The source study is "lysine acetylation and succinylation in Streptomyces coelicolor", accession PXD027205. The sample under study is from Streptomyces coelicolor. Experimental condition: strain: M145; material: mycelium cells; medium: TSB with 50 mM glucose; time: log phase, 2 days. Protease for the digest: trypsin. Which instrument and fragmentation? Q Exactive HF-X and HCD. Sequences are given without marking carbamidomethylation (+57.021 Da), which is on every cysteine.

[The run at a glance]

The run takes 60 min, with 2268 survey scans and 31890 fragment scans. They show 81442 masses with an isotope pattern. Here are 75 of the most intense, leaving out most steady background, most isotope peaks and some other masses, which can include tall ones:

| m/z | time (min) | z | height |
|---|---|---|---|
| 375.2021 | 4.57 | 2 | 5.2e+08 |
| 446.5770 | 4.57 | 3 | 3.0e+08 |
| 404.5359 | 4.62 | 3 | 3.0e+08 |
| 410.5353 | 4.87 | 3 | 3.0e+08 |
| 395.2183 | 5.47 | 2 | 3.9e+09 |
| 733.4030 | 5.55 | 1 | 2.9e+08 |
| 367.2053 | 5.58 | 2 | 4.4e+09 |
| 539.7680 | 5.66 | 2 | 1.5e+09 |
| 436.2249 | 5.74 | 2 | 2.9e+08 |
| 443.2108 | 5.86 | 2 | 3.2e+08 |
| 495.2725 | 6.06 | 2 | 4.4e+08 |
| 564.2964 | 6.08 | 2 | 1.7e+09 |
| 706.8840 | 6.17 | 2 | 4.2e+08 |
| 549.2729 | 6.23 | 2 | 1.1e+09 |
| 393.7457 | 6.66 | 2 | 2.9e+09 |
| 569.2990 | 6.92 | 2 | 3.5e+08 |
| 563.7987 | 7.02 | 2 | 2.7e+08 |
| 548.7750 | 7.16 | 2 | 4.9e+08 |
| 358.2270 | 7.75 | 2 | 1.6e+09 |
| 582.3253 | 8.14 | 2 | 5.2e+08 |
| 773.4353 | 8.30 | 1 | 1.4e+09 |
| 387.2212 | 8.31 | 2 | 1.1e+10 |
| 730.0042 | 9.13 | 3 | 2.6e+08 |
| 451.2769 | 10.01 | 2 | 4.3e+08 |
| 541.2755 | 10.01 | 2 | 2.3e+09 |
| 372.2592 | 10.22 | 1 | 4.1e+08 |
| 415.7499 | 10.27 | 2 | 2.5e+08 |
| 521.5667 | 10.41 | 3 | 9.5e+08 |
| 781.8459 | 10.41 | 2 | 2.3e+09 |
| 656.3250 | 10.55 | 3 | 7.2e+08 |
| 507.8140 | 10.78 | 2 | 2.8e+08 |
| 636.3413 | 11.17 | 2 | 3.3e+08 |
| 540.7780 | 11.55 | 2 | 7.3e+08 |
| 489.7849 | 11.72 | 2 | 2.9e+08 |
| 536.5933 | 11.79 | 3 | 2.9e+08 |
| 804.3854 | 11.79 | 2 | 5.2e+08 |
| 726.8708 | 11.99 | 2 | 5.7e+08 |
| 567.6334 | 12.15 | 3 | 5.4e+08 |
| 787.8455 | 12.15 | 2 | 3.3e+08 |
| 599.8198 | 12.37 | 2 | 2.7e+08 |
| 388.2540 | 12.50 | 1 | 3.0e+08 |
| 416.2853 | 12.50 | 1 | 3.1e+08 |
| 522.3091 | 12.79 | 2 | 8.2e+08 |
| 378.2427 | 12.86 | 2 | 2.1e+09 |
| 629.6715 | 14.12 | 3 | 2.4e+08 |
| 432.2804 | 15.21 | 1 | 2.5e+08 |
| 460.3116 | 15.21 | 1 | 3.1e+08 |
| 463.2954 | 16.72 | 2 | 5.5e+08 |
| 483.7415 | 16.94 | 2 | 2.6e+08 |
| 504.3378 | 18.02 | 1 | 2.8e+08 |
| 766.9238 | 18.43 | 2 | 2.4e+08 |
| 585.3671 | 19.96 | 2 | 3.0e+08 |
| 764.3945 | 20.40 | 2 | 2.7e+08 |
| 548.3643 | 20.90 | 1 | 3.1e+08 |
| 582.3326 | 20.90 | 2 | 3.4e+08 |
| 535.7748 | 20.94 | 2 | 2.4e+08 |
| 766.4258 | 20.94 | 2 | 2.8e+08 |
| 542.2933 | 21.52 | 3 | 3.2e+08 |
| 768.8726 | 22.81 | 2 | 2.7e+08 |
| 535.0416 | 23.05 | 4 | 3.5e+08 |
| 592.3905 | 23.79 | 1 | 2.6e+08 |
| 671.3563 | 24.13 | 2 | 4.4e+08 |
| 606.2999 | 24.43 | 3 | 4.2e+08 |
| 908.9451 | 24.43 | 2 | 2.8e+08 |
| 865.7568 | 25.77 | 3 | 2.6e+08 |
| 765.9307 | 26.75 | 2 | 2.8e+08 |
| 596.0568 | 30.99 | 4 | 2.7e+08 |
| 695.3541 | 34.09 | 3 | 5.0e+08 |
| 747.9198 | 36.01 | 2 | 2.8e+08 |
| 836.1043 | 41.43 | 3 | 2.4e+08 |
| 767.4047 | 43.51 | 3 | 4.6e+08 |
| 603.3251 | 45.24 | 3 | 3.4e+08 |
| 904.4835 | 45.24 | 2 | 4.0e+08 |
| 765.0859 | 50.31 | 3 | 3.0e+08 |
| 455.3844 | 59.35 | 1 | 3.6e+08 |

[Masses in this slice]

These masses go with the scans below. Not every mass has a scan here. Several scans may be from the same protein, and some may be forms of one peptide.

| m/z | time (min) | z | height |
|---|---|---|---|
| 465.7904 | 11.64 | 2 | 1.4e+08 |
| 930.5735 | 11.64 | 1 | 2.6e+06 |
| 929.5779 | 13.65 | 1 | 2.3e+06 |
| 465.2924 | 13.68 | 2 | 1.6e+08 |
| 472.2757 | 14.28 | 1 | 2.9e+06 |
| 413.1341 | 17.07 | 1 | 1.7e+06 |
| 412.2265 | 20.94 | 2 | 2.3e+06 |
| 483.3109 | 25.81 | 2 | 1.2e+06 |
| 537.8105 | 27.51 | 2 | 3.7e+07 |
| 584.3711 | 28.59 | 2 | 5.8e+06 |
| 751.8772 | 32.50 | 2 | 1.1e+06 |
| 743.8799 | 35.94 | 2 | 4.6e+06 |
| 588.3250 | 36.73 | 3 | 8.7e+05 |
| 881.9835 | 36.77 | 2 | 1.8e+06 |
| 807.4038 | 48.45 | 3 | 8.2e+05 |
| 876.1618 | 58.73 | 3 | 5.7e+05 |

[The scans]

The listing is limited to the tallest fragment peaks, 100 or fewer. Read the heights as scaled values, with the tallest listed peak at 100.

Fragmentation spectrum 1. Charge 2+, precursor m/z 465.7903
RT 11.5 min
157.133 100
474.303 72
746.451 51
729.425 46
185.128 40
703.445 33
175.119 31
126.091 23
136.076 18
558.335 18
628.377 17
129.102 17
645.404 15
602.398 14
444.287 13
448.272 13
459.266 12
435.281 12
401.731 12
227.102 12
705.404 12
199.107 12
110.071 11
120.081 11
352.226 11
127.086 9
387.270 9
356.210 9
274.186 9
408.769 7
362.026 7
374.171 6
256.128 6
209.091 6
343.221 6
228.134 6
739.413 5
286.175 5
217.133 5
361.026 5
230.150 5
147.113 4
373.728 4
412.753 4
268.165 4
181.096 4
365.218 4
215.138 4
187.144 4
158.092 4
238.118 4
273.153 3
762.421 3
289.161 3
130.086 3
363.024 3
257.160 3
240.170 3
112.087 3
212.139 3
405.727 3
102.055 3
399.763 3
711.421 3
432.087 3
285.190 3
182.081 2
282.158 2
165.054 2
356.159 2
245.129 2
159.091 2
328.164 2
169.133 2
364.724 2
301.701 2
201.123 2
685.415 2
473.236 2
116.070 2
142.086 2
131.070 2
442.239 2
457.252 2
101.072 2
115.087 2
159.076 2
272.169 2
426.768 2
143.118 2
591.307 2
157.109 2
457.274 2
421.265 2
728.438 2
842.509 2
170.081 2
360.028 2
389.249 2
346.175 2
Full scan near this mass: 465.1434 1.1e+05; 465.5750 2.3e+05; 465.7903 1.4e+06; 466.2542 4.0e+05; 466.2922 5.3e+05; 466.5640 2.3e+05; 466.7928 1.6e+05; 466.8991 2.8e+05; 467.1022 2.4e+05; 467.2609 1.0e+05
Identified fragments:
y1 +R 175.119
y2 +V 274.186
y3 +L 387.270
y4 +S 474.303
y5 +K[+43.0058] 645.404
y6 +T 746.451
y6++ 373.728
b2 +AL 185.128
b3 +T 286.175
b4 +K[+43.0058] 457.274
y1-H2O 157.109
y1-NH3 158.092
y2-NH3 257.160
y5-NH3 628.377
y6-H2O 728.438
y6-NH3 729.425
y6-H2O++ 364.724
y6-NH3++ 365.218
y7-NH3 842.509
y7-H2O++ 421.265
b3-H2O 268.165
a2 157.133
LT-CO internal 187.144
SL internal 201.123
LT internal 215.138
TK[+43.0058] internal 273.153
imm. R-NH3 112.087
Best match: ALTK[+43.0058]SLVR
Conf.: 90%

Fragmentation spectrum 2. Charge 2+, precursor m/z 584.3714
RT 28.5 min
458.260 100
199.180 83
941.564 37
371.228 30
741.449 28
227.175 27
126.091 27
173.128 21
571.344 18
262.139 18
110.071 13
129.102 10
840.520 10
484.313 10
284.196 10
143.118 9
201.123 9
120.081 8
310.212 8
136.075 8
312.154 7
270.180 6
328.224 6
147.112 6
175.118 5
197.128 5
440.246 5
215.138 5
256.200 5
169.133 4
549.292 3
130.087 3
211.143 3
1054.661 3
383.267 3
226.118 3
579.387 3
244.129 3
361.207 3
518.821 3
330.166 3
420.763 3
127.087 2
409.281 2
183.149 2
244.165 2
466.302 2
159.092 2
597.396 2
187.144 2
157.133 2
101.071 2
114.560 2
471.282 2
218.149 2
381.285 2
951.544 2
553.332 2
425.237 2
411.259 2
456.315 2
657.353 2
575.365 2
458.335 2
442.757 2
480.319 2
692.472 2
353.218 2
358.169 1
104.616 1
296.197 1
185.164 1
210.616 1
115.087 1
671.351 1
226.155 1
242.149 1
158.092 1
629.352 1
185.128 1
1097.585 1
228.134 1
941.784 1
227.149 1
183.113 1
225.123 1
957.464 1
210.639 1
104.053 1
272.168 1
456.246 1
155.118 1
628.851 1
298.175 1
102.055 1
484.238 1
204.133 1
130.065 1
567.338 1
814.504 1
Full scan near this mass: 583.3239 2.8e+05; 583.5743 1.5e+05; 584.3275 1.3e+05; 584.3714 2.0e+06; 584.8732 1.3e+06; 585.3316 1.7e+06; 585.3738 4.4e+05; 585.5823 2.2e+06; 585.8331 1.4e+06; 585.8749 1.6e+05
Identified fragments:
y1 +K 147.112
y2 +D 262.139
y3 +V 361.207
y4 +P 458.260
y5 +I 571.344
y6 +K[+42.0106] 741.449
y6++ 371.228
y7 +V 840.520
y7++ 420.763
y8 +T 941.564
y8++ 471.282
b2 +II 227.175
b3 +T 328.224
b5 +VK[+42.0106] 597.396
y1-H2O 129.102
y1-NH3 130.087
y2-H2O 244.129
y4-H2O 440.246
y5-H2O 553.332
y9-H2O++ 518.821
b3-H2O 310.212
b4-H2O 409.281
b5-H2O 579.387
b6-H2O 692.472
a2 199.180
parent-H2O++ 575.365
PV-CO internal 169.133
TV-CO internal 173.128
TV-H2O internal 183.113
IP-CO internal 183.149
IT-CO internal 187.144
PV internal 197.128
TV internal 201.123
IP internal 211.143
IT internal 215.138
K[+42.0106]I-CO internal 256.200
VK[+42.0106] internal 270.180
K[+42.0106]I internal 284.196
PVD internal 312.154
VK[+42.0106]I internal 383.267
IPVD internal 425.237
VK[+42.0106]IP internal 480.319
ITVK[+42.0106] internal 484.313
imm. K(ac)-NH3 126.091
imm. K(ac) 143.118
Best match: IITVK[+42.0106]IPVDK
Conf.: 99%

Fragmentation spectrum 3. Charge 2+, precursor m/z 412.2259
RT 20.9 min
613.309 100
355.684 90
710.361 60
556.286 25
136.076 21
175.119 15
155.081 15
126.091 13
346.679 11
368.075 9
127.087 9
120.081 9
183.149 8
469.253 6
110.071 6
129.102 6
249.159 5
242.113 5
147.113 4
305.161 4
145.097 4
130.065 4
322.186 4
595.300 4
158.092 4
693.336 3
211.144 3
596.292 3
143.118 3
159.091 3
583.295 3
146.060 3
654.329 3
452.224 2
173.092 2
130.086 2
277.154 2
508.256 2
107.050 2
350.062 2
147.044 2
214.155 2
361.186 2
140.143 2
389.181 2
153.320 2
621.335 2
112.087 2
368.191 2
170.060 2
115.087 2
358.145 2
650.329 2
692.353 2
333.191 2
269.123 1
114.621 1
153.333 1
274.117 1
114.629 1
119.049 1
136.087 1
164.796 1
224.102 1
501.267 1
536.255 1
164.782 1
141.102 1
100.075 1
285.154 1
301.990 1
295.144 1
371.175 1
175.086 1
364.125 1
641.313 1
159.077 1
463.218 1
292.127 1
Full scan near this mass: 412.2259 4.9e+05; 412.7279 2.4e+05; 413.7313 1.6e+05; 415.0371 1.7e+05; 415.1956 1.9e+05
Identified fragments:
y1 +R 175.119
y2 +F 322.186
y3 +F 469.253
y4 +S 556.286
y5 +G 613.309
y6 +P 710.361
y6++ 355.684
b2 +IP 211.144
y1-NH3 158.092
y2-NH3 305.161
y3-NH3 452.224
y5-H2O 595.300
y6-H2O 692.353
y6-NH3 693.336
y6-H2O++ 346.679
a2 183.149
PG-CO internal 127.087
PG internal 155.081
PGS-H2O internal 224.102
PGS internal 242.113
GSF-H2O internal 274.117
GSF internal 292.127
FF internal 295.144
PGSF internal 389.181
imm. R-NH3 112.087
imm. F 120.081
Best match: IPGSFFR
Conf.: 99%

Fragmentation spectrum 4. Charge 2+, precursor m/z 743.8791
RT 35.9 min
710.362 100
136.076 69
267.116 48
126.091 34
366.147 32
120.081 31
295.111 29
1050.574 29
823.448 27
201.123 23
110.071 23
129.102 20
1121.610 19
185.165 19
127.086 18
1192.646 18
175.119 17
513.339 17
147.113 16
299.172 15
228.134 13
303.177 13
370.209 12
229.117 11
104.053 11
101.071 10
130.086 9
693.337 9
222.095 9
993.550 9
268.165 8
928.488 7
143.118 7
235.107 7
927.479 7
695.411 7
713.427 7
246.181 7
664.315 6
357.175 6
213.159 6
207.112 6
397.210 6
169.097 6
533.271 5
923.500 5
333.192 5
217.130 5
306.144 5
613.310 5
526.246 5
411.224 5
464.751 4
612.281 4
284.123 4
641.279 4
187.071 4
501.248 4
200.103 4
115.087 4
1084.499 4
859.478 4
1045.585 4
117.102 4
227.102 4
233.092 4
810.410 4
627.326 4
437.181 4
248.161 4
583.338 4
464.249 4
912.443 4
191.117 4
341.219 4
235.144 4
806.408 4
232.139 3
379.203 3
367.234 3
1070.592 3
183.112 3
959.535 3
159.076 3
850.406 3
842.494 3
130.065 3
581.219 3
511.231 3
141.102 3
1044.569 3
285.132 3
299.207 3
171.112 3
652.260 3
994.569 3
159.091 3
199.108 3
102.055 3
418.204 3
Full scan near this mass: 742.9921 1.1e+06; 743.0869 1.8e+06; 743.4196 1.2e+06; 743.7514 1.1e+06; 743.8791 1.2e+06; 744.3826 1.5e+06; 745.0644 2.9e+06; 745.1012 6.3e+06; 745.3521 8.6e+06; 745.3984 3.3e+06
Against scan 3, the neutral mass is about 663.31 Da heavier. The peaks in common include scan 3's y1, y5 and y6.
Identified fragments:
y1 +R 175.119
y5 613.310
y6 +P 710.362
y7 +I 823.448
y8 +K[+42.0106] 993.550
y9 +G 1050.574
y10 +A 1121.610
y11 +A 1192.646
b2 +MY 295.111
b3 +A 366.147
b4 +A 437.181
b6 +GK[+42.0106] 664.315
y6-NH3 693.337
a2 267.116
AAG internal 200.103
YA-CO internal 207.112
GK[+42.0106] internal 228.134
YA internal 235.107
IPG internal 268.165
AGK[+42.0106] internal 299.172
YAA internal 306.144
GK[+42.0106]I internal 341.219
AAGK[+42.0106] internal 370.209
imm. M 104.053
imm. F 120.081
imm. K(ac)-NH3 126.091
imm. Y 136.076
imm. K(ac) 143.118
Best match: MYAAGK[+42.0106]IPGSFFR
Conf.: 99%

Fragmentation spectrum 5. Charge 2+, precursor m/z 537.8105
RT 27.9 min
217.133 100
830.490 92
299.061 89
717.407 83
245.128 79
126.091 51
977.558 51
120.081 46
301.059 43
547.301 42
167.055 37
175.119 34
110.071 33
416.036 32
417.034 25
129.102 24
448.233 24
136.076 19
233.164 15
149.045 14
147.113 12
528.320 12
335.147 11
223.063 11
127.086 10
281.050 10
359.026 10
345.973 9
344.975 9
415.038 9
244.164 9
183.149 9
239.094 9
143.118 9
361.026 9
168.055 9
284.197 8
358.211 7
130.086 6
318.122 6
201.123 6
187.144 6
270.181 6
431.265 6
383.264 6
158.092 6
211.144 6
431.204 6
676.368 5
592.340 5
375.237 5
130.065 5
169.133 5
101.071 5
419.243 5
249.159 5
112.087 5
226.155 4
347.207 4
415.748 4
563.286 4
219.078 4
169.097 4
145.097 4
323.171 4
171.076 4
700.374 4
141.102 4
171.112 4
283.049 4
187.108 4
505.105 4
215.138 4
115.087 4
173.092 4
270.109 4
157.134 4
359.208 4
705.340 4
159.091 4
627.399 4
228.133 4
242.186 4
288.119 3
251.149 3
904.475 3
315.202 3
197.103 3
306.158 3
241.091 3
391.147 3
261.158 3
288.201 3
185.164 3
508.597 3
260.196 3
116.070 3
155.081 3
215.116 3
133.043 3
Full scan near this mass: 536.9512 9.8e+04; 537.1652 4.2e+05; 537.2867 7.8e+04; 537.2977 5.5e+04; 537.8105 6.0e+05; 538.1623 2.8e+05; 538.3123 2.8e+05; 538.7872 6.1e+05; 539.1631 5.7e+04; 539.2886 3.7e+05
Identified fragments:
y1 +R 175.119
y2 +C 335.147
y3 +L 448.233
y4 +V 547.301
y5 +K[+42.0106] 717.407
y5++ 359.208
y6 +I 830.490
y6++ 415.748
y7 +F 977.558
b2 +PF 245.128
b3 +I 358.211
b4 +K[+42.0106] 528.320
y1-NH3 158.092
y2-NH3 318.122
y3-NH3 431.204
y5-NH3 700.374
a2 217.133
FI-CO internal 233.164
K[+42.0106]V-CO internal 242.186
FI internal 261.158
K[+42.0106]V internal 270.181
IK[+42.0106] internal 284.197
IK[+42.0106]V internal 383.264
FIK[+42.0106] internal 431.265
imm. R-NH3 112.087
imm. F 120.081
imm. K(ac)-NH3 126.091
imm. C(cam) 133.043
imm. K(ac) 143.118
Best match: PFIK[+42.0106]VLCR
Conf.: 99%

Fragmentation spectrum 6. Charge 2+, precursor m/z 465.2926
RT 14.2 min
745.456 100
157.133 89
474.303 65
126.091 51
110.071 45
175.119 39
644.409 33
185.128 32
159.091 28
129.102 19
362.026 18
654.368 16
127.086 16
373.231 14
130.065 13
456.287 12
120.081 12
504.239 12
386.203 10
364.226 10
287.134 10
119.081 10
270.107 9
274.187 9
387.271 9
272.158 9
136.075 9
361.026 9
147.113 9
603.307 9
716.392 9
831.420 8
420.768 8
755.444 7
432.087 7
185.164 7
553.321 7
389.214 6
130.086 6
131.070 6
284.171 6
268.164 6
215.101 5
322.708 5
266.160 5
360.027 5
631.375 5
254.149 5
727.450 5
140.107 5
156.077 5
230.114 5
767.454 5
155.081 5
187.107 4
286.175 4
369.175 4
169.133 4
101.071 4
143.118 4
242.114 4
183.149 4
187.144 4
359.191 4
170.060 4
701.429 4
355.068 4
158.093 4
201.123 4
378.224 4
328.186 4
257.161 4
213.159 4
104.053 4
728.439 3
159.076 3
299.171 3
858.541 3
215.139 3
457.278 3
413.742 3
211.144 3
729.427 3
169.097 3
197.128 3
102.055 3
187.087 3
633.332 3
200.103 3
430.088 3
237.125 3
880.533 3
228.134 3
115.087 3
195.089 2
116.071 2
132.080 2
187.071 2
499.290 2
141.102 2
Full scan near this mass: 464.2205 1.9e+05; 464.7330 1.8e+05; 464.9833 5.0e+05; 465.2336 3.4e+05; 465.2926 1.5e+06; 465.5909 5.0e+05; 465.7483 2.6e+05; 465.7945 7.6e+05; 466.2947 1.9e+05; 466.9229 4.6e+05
Against scan 1, this peptide measures about 1.00 Da lighter. Shared peaks include that scan's b2, b3, y1, y2, y3 and y4. Moved by the same mass, divided by the ion's charge: that scan's y5 to 644.409, y6 to 745.456, y6++ to 373.231.
Identified fragments:
y1 +R 175.119
y2 +V 274.187
y3 +L 387.271
y4 +S 474.303
y5 +K[+42.0106] 644.409
y5++ 322.708
y6 +T 745.456
y6++ 373.231
y7 +L 858.541
b2 +AL 185.128
b3 +T 286.175
b5++ +K[+42.0106]S 272.158
y1-NH3 158.093
y2-NH3 257.161
y4-NH3 457.278
y6-H2O 727.450
y6-H2O++ 364.226
y7-H2O++ 420.768
b3-H2O 268.164
a2 157.133
LV-CO internal 185.164
LT-CO internal 187.144
LT-H2O internal 197.128
SL internal 201.123
LV internal 213.159
LT internal 215.139
TK[+42.0106]S internal 359.191
imm. K(ac)-NH3 126.091
imm. K(ac) 143.118
Best match: ALTK[+42.0106]SLVR
Conf.: 99%

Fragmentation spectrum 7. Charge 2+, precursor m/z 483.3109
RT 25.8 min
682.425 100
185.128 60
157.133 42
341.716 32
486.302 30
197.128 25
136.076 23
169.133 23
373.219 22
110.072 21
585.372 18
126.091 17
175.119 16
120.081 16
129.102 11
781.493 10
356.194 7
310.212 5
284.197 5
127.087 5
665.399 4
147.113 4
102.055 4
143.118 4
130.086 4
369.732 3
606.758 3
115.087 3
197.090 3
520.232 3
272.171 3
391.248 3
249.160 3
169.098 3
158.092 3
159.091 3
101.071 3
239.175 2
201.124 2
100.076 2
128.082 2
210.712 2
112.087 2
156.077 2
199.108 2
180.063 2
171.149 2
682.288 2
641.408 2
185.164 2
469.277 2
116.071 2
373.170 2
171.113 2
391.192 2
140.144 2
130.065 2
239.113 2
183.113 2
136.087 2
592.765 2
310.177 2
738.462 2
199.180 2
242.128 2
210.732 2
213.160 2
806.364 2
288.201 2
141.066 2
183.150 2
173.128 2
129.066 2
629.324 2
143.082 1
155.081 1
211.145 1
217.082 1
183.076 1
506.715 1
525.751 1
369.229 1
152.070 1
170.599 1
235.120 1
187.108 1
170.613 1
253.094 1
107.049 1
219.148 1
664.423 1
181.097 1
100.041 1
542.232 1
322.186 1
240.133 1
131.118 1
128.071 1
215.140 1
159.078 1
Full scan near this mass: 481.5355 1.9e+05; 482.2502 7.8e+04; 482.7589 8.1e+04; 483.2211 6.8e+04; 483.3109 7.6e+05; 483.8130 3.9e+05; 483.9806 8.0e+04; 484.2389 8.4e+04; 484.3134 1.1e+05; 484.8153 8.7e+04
Identified fragments:
y1 +R 175.119
y3 +PT 373.219
y4 +L 486.302
y5 +V 585.372
y6 +P 682.425
y6++ 341.716
y7 +V 781.493
y7++ 391.248
b2 +AI 185.128
b3 +V 284.197
y1-NH3 158.092
y3-NH3 356.194
y4-NH3 469.277
y6-NH3 665.399
a2 157.133
VP-CO internal 169.133
PT-CO internal 171.113
PT-H2O internal 181.097
LP-CO internal 183.150
IV-CO internal 185.164
VP internal 197.128
PT internal 199.108
LP internal 211.145
IV internal 213.160
IVP internal 310.212
imm. R-NH3 112.087
Best match: AIVPVLPTR
Conf.: 95%

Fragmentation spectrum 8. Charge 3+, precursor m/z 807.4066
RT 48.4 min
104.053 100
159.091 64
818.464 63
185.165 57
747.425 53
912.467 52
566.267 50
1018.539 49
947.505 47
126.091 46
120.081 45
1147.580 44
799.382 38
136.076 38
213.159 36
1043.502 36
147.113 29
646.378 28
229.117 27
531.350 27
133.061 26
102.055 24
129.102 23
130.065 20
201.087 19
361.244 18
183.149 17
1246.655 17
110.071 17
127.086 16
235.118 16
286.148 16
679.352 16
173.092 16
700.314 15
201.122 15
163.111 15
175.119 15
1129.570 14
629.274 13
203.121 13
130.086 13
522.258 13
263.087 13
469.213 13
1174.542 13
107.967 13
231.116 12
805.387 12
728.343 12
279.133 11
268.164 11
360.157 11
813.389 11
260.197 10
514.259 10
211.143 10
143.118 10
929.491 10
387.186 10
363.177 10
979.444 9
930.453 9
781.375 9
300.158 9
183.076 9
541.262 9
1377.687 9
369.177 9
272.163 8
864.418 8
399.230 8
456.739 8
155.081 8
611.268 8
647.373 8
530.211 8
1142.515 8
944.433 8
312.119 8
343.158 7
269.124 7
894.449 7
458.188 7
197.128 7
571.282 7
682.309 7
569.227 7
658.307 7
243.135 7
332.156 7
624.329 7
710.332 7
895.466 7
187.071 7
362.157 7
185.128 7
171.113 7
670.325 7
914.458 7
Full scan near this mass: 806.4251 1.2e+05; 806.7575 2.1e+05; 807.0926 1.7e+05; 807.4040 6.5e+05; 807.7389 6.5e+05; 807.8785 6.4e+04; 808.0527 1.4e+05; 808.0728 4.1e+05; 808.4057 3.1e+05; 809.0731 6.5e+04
Identified fragments:
y1 +K 147.113
y2 +I 260.197
y3 +T 361.244
y4 +K[+42.0106] 531.350
y5 +D 646.378
y6 +T 747.425
y7 +A 818.464
y8 +E 947.505
y9 +A 1018.539
y10 +E 1147.580
y11 +V 1246.655
y12 +M 1377.687
b2 +VL 213.159
b6 629.274
b7 +V 728.343
b8 +A 799.382
b9 +I 912.467
b10 +M 1043.502
b11 +M 1174.542
y1-H2O 129.102
y1-NH3 130.086
y8-H2O 929.491
y10-H2O 1129.570
b6-H2O 611.268
b7-H2O 710.332
b8-H2O 781.375
b9-H2O 894.449
a2 185.165
AT-H2O internal 155.081
VA internal 171.113
AT internal 173.092
EA-H2O internal 183.076
AI internal 185.128
EA internal 201.087
VE-CO internal 201.122
MV-CO internal 203.121
VE internal 229.117
MV internal 231.116
LE internal 243.135
MM internal 263.087
GDVA internal 343.158
MVE internal 360.157
MMV internal 362.157
TDK[+42.0106]-H2O internal 369.177
TDK[+42.0106] internal 387.186
imm. E 102.055
imm. M 104.053
imm. K(ac)-NH3 126.091
imm. K(ac) 143.118
Best match: VLEDGDVAIMMVEAEATDK[+42.0106]TIK
Conf.: 99%

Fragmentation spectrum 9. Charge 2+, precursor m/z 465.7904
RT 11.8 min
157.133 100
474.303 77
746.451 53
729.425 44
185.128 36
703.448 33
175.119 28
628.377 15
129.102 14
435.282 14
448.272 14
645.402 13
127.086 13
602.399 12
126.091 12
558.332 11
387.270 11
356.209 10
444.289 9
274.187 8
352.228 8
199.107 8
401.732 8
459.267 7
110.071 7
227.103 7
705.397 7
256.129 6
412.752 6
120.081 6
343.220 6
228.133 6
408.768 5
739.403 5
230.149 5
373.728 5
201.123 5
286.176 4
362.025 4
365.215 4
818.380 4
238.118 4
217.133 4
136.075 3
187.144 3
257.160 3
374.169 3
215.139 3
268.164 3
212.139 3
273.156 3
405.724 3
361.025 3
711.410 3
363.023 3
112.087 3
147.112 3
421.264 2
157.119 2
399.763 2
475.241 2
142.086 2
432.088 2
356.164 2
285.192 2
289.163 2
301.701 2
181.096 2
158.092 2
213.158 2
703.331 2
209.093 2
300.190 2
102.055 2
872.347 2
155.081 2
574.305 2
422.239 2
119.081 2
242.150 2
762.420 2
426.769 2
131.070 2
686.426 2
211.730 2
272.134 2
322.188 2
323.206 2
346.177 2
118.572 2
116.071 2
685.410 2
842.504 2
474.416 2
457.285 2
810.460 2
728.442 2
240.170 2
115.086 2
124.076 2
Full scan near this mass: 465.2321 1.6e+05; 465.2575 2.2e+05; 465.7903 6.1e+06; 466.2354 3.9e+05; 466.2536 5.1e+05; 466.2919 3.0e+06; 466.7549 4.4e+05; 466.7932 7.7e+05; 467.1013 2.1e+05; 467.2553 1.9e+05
The same precursor as scan 1 and at about the same time. Shared peaks include scan 1's b3, y1, y2, y3, y4, y5, y6 and y6++.
Identified fragments:
y1 +R 175.119
y2 +V 274.187
y3 +L 387.270
y4 +S 474.303
y5 +K[+43.0058] 645.402
y5++ 323.206
y6 +T 746.451
y6++ 373.728
b2 +AL 185.128
b3 +T 286.176
y1-NH3 158.092
y2-NH3 257.160
y5-NH3 628.377
y6-H2O 728.442
y6-NH3 729.425
y6-NH3++ 365.215
y7-NH3 842.504
y7-H2O++ 421.264
b3-H2O 268.164
a2 157.133
LT-CO internal 187.144
SL internal 201.123
LV internal 213.158
LT internal 215.139
TK[+43.0058] internal 273.156
SLV internal 300.190
imm. R-NH3 112.087
Best match: ALTK[+43.0058]SLVR
Conf.: 90%

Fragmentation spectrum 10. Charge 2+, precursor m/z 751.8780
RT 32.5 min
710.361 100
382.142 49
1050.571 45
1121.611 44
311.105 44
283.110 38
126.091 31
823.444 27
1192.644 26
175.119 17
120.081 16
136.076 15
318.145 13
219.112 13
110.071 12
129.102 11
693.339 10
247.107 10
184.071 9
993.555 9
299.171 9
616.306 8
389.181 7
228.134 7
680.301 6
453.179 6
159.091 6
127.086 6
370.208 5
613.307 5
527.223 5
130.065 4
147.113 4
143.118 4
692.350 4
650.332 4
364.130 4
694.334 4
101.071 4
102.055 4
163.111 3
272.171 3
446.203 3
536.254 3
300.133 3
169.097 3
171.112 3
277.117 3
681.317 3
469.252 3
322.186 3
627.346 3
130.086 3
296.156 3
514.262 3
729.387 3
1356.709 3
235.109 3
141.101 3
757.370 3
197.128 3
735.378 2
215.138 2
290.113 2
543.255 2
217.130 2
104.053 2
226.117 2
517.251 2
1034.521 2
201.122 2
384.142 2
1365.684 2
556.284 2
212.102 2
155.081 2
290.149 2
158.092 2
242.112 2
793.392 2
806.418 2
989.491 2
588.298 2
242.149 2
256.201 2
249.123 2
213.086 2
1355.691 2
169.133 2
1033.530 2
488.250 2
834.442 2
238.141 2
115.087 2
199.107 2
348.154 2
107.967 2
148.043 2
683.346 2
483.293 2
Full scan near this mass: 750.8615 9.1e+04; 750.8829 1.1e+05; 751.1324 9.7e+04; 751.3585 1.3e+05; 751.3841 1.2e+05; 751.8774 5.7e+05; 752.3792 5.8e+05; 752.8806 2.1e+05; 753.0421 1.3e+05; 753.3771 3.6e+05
Relative to scan 4, the neutral mass is about 16.00 Da heavier. Recurring here: scan 4's y1, y5, y6, y7, y8, y9, y10 and y11. Shifted by that mass: that scan's b2 to 311.105, b3 to 382.142, b4 to 453.179, b6 to 680.301.
Identified fragments:
y1 +R 175.119
y2 +F 322.186
y3 +F 469.252
y4 +S 556.284
y5 +G 613.307
y6 +P 710.361
y7 +I 823.444
y8 +K[+42.0106] 993.555
y9 +G 1050.571
y10 +A 1121.611
y11 +A 1192.644
b2 +M[+15.9949]Y 311.105
b3 +A 382.142
b4 +A 453.179
b6 +GK[+42.0106] 680.301
b7 +I 793.392
y1-NH3 158.092
y6-H2O 692.350
y6-NH3 693.339
y7-NH3 806.418
b2-CH4SO 247.107
b3-CH4SO 318.145
b3-H2O 364.130
b4-CH4SO 389.181
b5-CH4SO 446.203
b6-CH4SO 616.306
b7-CH4SO 729.387
a2 283.110
PG-CO internal 127.086
PG internal 155.081
GK[+42.0106] internal 228.134
YA internal 235.109
PGS internal 242.112
AGK[+42.0106] internal 299.171
AAGK[+42.0106] internal 370.208
imm. M 104.053
imm. F 120.081
imm. K(ac)-NH3 126.091
imm. Y 136.076
imm. K(ac) 143.118
Best match: M[+15.9949]YAAGK[+42.0106]IPGSFFR
Conf.: 99%

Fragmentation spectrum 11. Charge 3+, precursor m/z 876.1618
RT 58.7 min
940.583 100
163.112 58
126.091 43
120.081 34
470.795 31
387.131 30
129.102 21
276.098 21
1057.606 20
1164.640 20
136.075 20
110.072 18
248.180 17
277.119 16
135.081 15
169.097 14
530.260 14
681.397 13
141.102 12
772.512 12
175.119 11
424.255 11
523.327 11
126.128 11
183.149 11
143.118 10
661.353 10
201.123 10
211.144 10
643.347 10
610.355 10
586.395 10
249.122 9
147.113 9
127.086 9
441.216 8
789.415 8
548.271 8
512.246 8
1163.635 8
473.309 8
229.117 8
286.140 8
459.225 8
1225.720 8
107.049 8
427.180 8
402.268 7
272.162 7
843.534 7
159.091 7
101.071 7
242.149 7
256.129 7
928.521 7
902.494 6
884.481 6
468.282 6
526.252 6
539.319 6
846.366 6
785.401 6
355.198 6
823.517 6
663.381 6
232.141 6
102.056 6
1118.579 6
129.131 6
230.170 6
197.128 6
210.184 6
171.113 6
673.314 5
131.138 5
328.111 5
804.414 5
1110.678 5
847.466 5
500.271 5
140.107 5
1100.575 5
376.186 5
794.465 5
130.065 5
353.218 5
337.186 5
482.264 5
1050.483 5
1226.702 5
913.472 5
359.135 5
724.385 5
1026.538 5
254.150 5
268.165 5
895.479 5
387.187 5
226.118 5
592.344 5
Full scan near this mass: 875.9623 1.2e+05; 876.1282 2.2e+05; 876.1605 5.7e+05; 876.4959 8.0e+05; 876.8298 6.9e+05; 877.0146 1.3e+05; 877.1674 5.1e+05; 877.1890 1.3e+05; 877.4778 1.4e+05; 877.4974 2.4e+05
Identified fragments:
y1 +K 147.113
y4 +AAL 402.268
y5 +A 473.309
y6 +L 586.395
y9 +ASV 843.534
y10 +P 940.583
y10++ 470.795
y12 +GI 1110.678
y13 +D 1225.720
b2 +EF 277.119
b3 +V 376.186
b5 +TA 548.271
b6 +L 661.353
b7 +Q 789.415
b8 +L 902.494
b10 +DT 1118.579
y1-H2O 129.102
b4-H2O 459.225
b5-H2O 530.260
b6-H2O 643.347
b8-H2O 884.481
b10-H2O 1100.575
a1 102.056
a2 249.122
VTA-H2O internal 254.150
PAS internal 256.129
GIP internal 268.165
VTA internal 272.162
LDG internal 286.140
PASV internal 355.198
DTK[+42.0106] internal 387.187
PASVL internal 468.282
LDTK[+42.0106] internal 500.271
PASVLA internal 539.319
imm. Q 101.071
imm. F 120.081
imm. K(ac)-NH3 126.091
imm. K(ac) 143.118
Best match: EFVTALQLDTK[+42.0106]LDGIPASVLAAALK
Conf.: 99%

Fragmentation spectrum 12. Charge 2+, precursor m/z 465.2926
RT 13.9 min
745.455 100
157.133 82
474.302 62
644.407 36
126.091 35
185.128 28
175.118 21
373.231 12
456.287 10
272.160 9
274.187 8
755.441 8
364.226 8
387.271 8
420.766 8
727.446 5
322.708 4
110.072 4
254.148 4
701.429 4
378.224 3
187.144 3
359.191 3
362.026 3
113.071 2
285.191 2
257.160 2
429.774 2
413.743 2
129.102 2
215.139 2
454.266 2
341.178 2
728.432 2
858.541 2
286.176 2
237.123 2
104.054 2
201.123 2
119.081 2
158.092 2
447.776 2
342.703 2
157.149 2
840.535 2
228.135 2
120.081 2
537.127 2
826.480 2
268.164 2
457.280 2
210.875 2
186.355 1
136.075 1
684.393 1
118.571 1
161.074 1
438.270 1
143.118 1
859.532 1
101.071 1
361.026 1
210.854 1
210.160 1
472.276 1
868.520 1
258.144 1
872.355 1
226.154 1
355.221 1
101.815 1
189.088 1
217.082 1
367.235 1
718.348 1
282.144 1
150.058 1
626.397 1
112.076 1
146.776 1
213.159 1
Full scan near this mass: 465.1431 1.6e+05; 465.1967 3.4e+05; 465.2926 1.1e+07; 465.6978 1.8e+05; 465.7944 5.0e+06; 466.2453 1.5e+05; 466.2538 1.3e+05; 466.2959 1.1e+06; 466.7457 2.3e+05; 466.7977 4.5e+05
The same precursor as scan 6 and at about the same time. The peaks in common include scan 6's y2, y3, y4, y5, y5++, y6, y6++ and y7.
Identified fragments:
y1 +R 175.118
y2 +V 274.187
y3 +L 387.271
y4 +S 474.302
y5 +K[+42.0106] 644.407
y5++ 322.708
y6 +T 745.455
y6++ 373.231
y7 +L 858.541
y7++ 429.774
b2 +AL 185.128
b3 +T 286.176
b5++ +K[+42.0106]S 272.160
y1-NH3 158.092
y2-NH3 257.160
y4-NH3 457.280
y5-H2O 626.397
y6-H2O 727.446
y6-NH3 728.432
y6-H2O++ 364.226
y7-H2O 840.535
y7-H2O++ 420.766
b3-H2O 268.164
b4-H2O 438.270
a2 157.133
LT-CO internal 187.144
SL internal 201.123
LV internal 213.159
LT internal 215.139
K[+42.0106]S internal 258.144
TK[+42.0106]S-H2O internal 341.178
TK[+42.0106]S internal 359.191
LTK[+42.0106]S internal 472.276
imm. K(ac)-NH3 126.091
imm. K(ac) 143.118
Best match: ALTK[+42.0106]SLVR
Conf.: 99%

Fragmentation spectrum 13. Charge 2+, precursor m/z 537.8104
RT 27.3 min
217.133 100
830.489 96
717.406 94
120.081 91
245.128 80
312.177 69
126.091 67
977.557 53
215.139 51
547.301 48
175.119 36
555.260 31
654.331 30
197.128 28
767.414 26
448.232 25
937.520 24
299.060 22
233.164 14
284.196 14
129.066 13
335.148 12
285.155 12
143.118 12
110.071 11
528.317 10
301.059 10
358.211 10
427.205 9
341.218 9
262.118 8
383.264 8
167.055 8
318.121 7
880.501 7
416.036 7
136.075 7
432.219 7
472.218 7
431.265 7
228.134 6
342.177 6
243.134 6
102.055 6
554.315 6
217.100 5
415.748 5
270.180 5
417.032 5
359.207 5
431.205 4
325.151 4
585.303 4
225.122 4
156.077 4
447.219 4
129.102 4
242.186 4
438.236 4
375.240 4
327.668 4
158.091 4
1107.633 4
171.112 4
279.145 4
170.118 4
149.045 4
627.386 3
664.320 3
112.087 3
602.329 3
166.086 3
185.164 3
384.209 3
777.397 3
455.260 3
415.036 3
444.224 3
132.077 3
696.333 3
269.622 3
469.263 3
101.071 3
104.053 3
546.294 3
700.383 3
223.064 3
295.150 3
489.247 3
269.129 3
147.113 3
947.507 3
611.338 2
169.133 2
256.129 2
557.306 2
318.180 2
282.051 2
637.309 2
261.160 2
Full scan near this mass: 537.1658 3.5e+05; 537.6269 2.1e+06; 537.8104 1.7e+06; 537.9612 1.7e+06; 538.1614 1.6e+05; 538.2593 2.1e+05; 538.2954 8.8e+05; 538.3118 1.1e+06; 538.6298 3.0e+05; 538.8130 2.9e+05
The same precursor as scan 5. The peaks in common include that scan's y2, y3, y4, y5, y5++, y6, y6++ and y7.
Identified fragments:
y1 +R 175.119
y2 +C 335.148
y3 +L 448.232
y4 +V 547.301
y5 +K[+42.0106] 717.406
y5++ 359.207
y6 +I 830.489
y6++ 415.748
y7 +F 977.557
b2 +PF 245.128
b3 +I 358.211
b4 +K[+42.0106] 528.317
b5 +V 627.386
y1-NH3 158.091
y2-NH3 318.121
y3-NH3 431.205
y5-NH3 700.383
a2 217.133
FI-CO internal 233.164
K[+42.0106]V-CO internal 242.186
FI internal 261.160
K[+42.0106]V internal 270.180
IK[+42.0106] internal 284.196
IK[+42.0106]V internal 383.264
FIK[+42.0106] internal 431.265
imm. R-NH3 112.087
imm. F 120.081
imm. K(ac)-NH3 126.091
imm. K(ac) 143.118
Best match: PFIK[+42.0106]VLCR
Conf.: 99%

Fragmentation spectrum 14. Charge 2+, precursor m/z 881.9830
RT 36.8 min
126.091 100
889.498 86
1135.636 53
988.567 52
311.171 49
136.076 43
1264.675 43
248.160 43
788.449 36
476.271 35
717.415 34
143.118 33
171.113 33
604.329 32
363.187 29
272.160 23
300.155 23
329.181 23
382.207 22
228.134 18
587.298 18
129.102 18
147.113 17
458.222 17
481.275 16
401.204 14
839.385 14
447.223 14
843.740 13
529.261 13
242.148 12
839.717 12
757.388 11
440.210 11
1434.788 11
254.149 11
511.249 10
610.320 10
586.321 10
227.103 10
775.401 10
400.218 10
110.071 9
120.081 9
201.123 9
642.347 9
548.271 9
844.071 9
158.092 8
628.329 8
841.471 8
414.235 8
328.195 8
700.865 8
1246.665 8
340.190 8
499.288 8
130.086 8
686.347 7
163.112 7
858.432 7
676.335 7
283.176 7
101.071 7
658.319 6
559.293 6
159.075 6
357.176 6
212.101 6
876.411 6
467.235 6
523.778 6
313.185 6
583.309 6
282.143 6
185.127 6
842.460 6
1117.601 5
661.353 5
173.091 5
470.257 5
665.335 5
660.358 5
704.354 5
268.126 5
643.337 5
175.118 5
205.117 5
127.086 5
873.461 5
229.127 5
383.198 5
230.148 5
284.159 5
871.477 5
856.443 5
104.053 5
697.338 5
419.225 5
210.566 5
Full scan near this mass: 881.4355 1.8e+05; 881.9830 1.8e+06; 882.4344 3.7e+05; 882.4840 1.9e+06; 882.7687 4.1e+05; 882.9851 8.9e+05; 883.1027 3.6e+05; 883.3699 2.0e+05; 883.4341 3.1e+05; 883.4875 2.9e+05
Identified fragments:
y1 +K 147.113
y2 +T 248.160
y3 +D 363.187
y4 +L 476.271
y5 +Q 604.329
y6 +L 717.415
y7 +A 788.449
y8 +T 889.498
y9 +V 988.567
y10 +F 1135.636
y11 +E 1264.675
y12 +K[+42.0106] 1434.788
b2 +VA 171.113
b3 +G 228.134
b4 +T 329.181
b5 +K[+42.0106] 499.288
b6 +E 628.329
b7 +F 775.401
b10++ +VTA 523.778
y1-H2O 129.102
y1-NH3 130.086
y2-H2O 230.148
y5-H2O 586.321
y5-NH3 587.298
y11-H2O 1246.665
b4-H2O 311.171
b5-H2O 481.275
b6-H2O 610.320
b7-H2O 757.388
a2 143.118
parent-NH3++ 873.461
GT internal 159.075
TA internal 173.091
AL internal 185.127
VT internal 201.123
LQ internal 242.148
TK[+42.0106]-H2O internal 254.149
TK[+42.0106] internal 272.160
K[+42.0106]E-H2O internal 282.143
K[+42.0106]E internal 300.155
ALQ internal 313.185
QLD internal 357.176
AGTK[+42.0106] internal 400.218
TK[+42.0106]E internal 401.204
TALQ internal 414.235
FVTA internal 419.225
K[+42.0106]EF internal 447.223
GTK[+42.0106]E internal 458.222
TK[+42.0106]EF internal 548.271
imm. Q 101.071
imm. F 120.081
imm. K(ac)-NH3 126.091
Best match: VAGTK[+42.0106]EFVTALQLDTK
Conf.: 99%

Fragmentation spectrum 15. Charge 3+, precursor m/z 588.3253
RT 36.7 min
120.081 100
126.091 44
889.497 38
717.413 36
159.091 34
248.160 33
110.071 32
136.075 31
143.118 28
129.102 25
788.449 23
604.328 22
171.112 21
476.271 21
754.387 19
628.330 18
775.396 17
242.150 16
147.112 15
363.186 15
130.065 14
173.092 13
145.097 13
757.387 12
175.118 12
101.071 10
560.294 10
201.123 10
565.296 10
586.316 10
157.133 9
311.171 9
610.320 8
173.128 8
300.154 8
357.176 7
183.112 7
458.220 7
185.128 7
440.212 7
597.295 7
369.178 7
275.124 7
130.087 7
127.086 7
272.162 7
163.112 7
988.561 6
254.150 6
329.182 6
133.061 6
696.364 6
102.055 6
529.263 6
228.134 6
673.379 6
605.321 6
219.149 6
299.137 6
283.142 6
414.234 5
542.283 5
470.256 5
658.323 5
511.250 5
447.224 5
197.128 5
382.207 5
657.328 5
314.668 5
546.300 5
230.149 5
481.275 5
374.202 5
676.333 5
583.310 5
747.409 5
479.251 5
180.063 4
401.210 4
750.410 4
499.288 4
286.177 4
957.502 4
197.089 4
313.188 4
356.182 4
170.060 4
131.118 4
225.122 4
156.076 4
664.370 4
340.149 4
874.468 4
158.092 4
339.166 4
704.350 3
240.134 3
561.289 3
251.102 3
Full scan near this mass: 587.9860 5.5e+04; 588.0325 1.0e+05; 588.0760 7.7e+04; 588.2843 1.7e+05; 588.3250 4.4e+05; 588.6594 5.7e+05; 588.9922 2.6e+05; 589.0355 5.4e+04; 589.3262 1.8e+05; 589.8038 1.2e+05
The same neutral mass as scan 14, at another charge and at about the same time. Recurring here: scan 14's y2, y3, y4, y5, y6, y7, y8 and y9.
Identified fragments:
y1 +K 147.112
y2 +T 248.160
y3 +D 363.186
y4 +L 476.271
y5 +Q 604.328
y6 +L 717.413
y7 +A 788.449
y8 +T 889.497
y9 +V 988.561
b2 +VA 171.112
b3 +G 228.134
b4 +T 329.182
b5 +K[+42.0106] 499.288
b6 +E 628.330
b6++ 314.668
b7 +F 775.396
b8 +V 874.468
y1-H2O 129.102
y1-NH3 130.087
y2-H2O 230.149
y3-H2O++ 173.092
y5-H2O 586.316
b4-H2O 311.171
b5-H2O 481.275
b6-H2O 610.320
b7-H2O 757.387
b9-H2O 957.502
b9-H2O++ 479.251
a2 143.118
AL-CO internal 157.133
VT-CO internal 173.128
VT-H2O internal 183.112
AL internal 185.128
VT internal 201.123
LQ internal 242.150
TK[+42.0106]-H2O internal 254.150
TK[+42.0106] internal 272.162
TAL internal 286.177
K[+42.0106]E internal 300.154
ALQ internal 313.188
QLD internal 357.176
TALQ internal 414.234
K[+42.0106]EF internal 447.224
GTK[+42.0106]E internal 458.220
LQLD internal 470.256
imm. Q 101.071
imm. E 102.055
imm. F 120.081
imm. K(ac)-NH3 126.091
Best match: VAGTK[+42.0106]EFVTALQLDTK
Conf.: 99%

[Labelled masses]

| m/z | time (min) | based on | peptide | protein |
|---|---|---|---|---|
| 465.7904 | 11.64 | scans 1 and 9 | ALTK[+43.0058]SLVR | pnp |
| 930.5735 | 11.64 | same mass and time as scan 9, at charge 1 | ALTK[+43.0058]SLVR | pnp |
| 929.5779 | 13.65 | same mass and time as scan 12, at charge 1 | ALTK[+42.0106]SLVR | pnp |
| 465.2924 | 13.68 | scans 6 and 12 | ALTK[+42.0106]SLVR | pnp |
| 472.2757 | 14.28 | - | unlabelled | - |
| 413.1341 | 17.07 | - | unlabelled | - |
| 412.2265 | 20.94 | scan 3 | IPGSFFR | pnp |
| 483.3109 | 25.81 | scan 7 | AIVPVLPTR | pnp |
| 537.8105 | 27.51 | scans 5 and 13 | PFIK[+42.0106]VLCR | pnp |
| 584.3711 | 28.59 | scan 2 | IITVK[+42.0106]IPVDK | pnp |
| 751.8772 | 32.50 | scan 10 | M[+15.9949]YAAGK[+42.0106]IPGSFFR | pnp |
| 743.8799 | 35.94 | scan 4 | MYAAGK[+42.0106]IPGSFFR | pnp |
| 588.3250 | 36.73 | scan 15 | VAGTK[+42.0106]EFVTALQLDTK | pnp |
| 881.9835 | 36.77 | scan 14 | VAGTK[+42.0106]EFVTALQLDTK | pnp |
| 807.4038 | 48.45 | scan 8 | VLEDGDVAIMMVEAEATDK[+42.0106]TIK | pnp |
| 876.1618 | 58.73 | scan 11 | EFVTALQLDTK[+42.0106]LDGIPASVLAAALK | pnp |

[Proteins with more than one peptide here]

- Scans 1, 2, 3, 4, 5, 6, 7, 8, 9, 10, 11, 12, 13, 14 and 15: 9 peptides of Polyribonucleotide nucleotidyltransferase (pnp, Q8CJQ6). These scans cover residues 74-86, 190-211, 234-241, 323-330, 434-442, 523-552 and 582-591 of its 739 residues.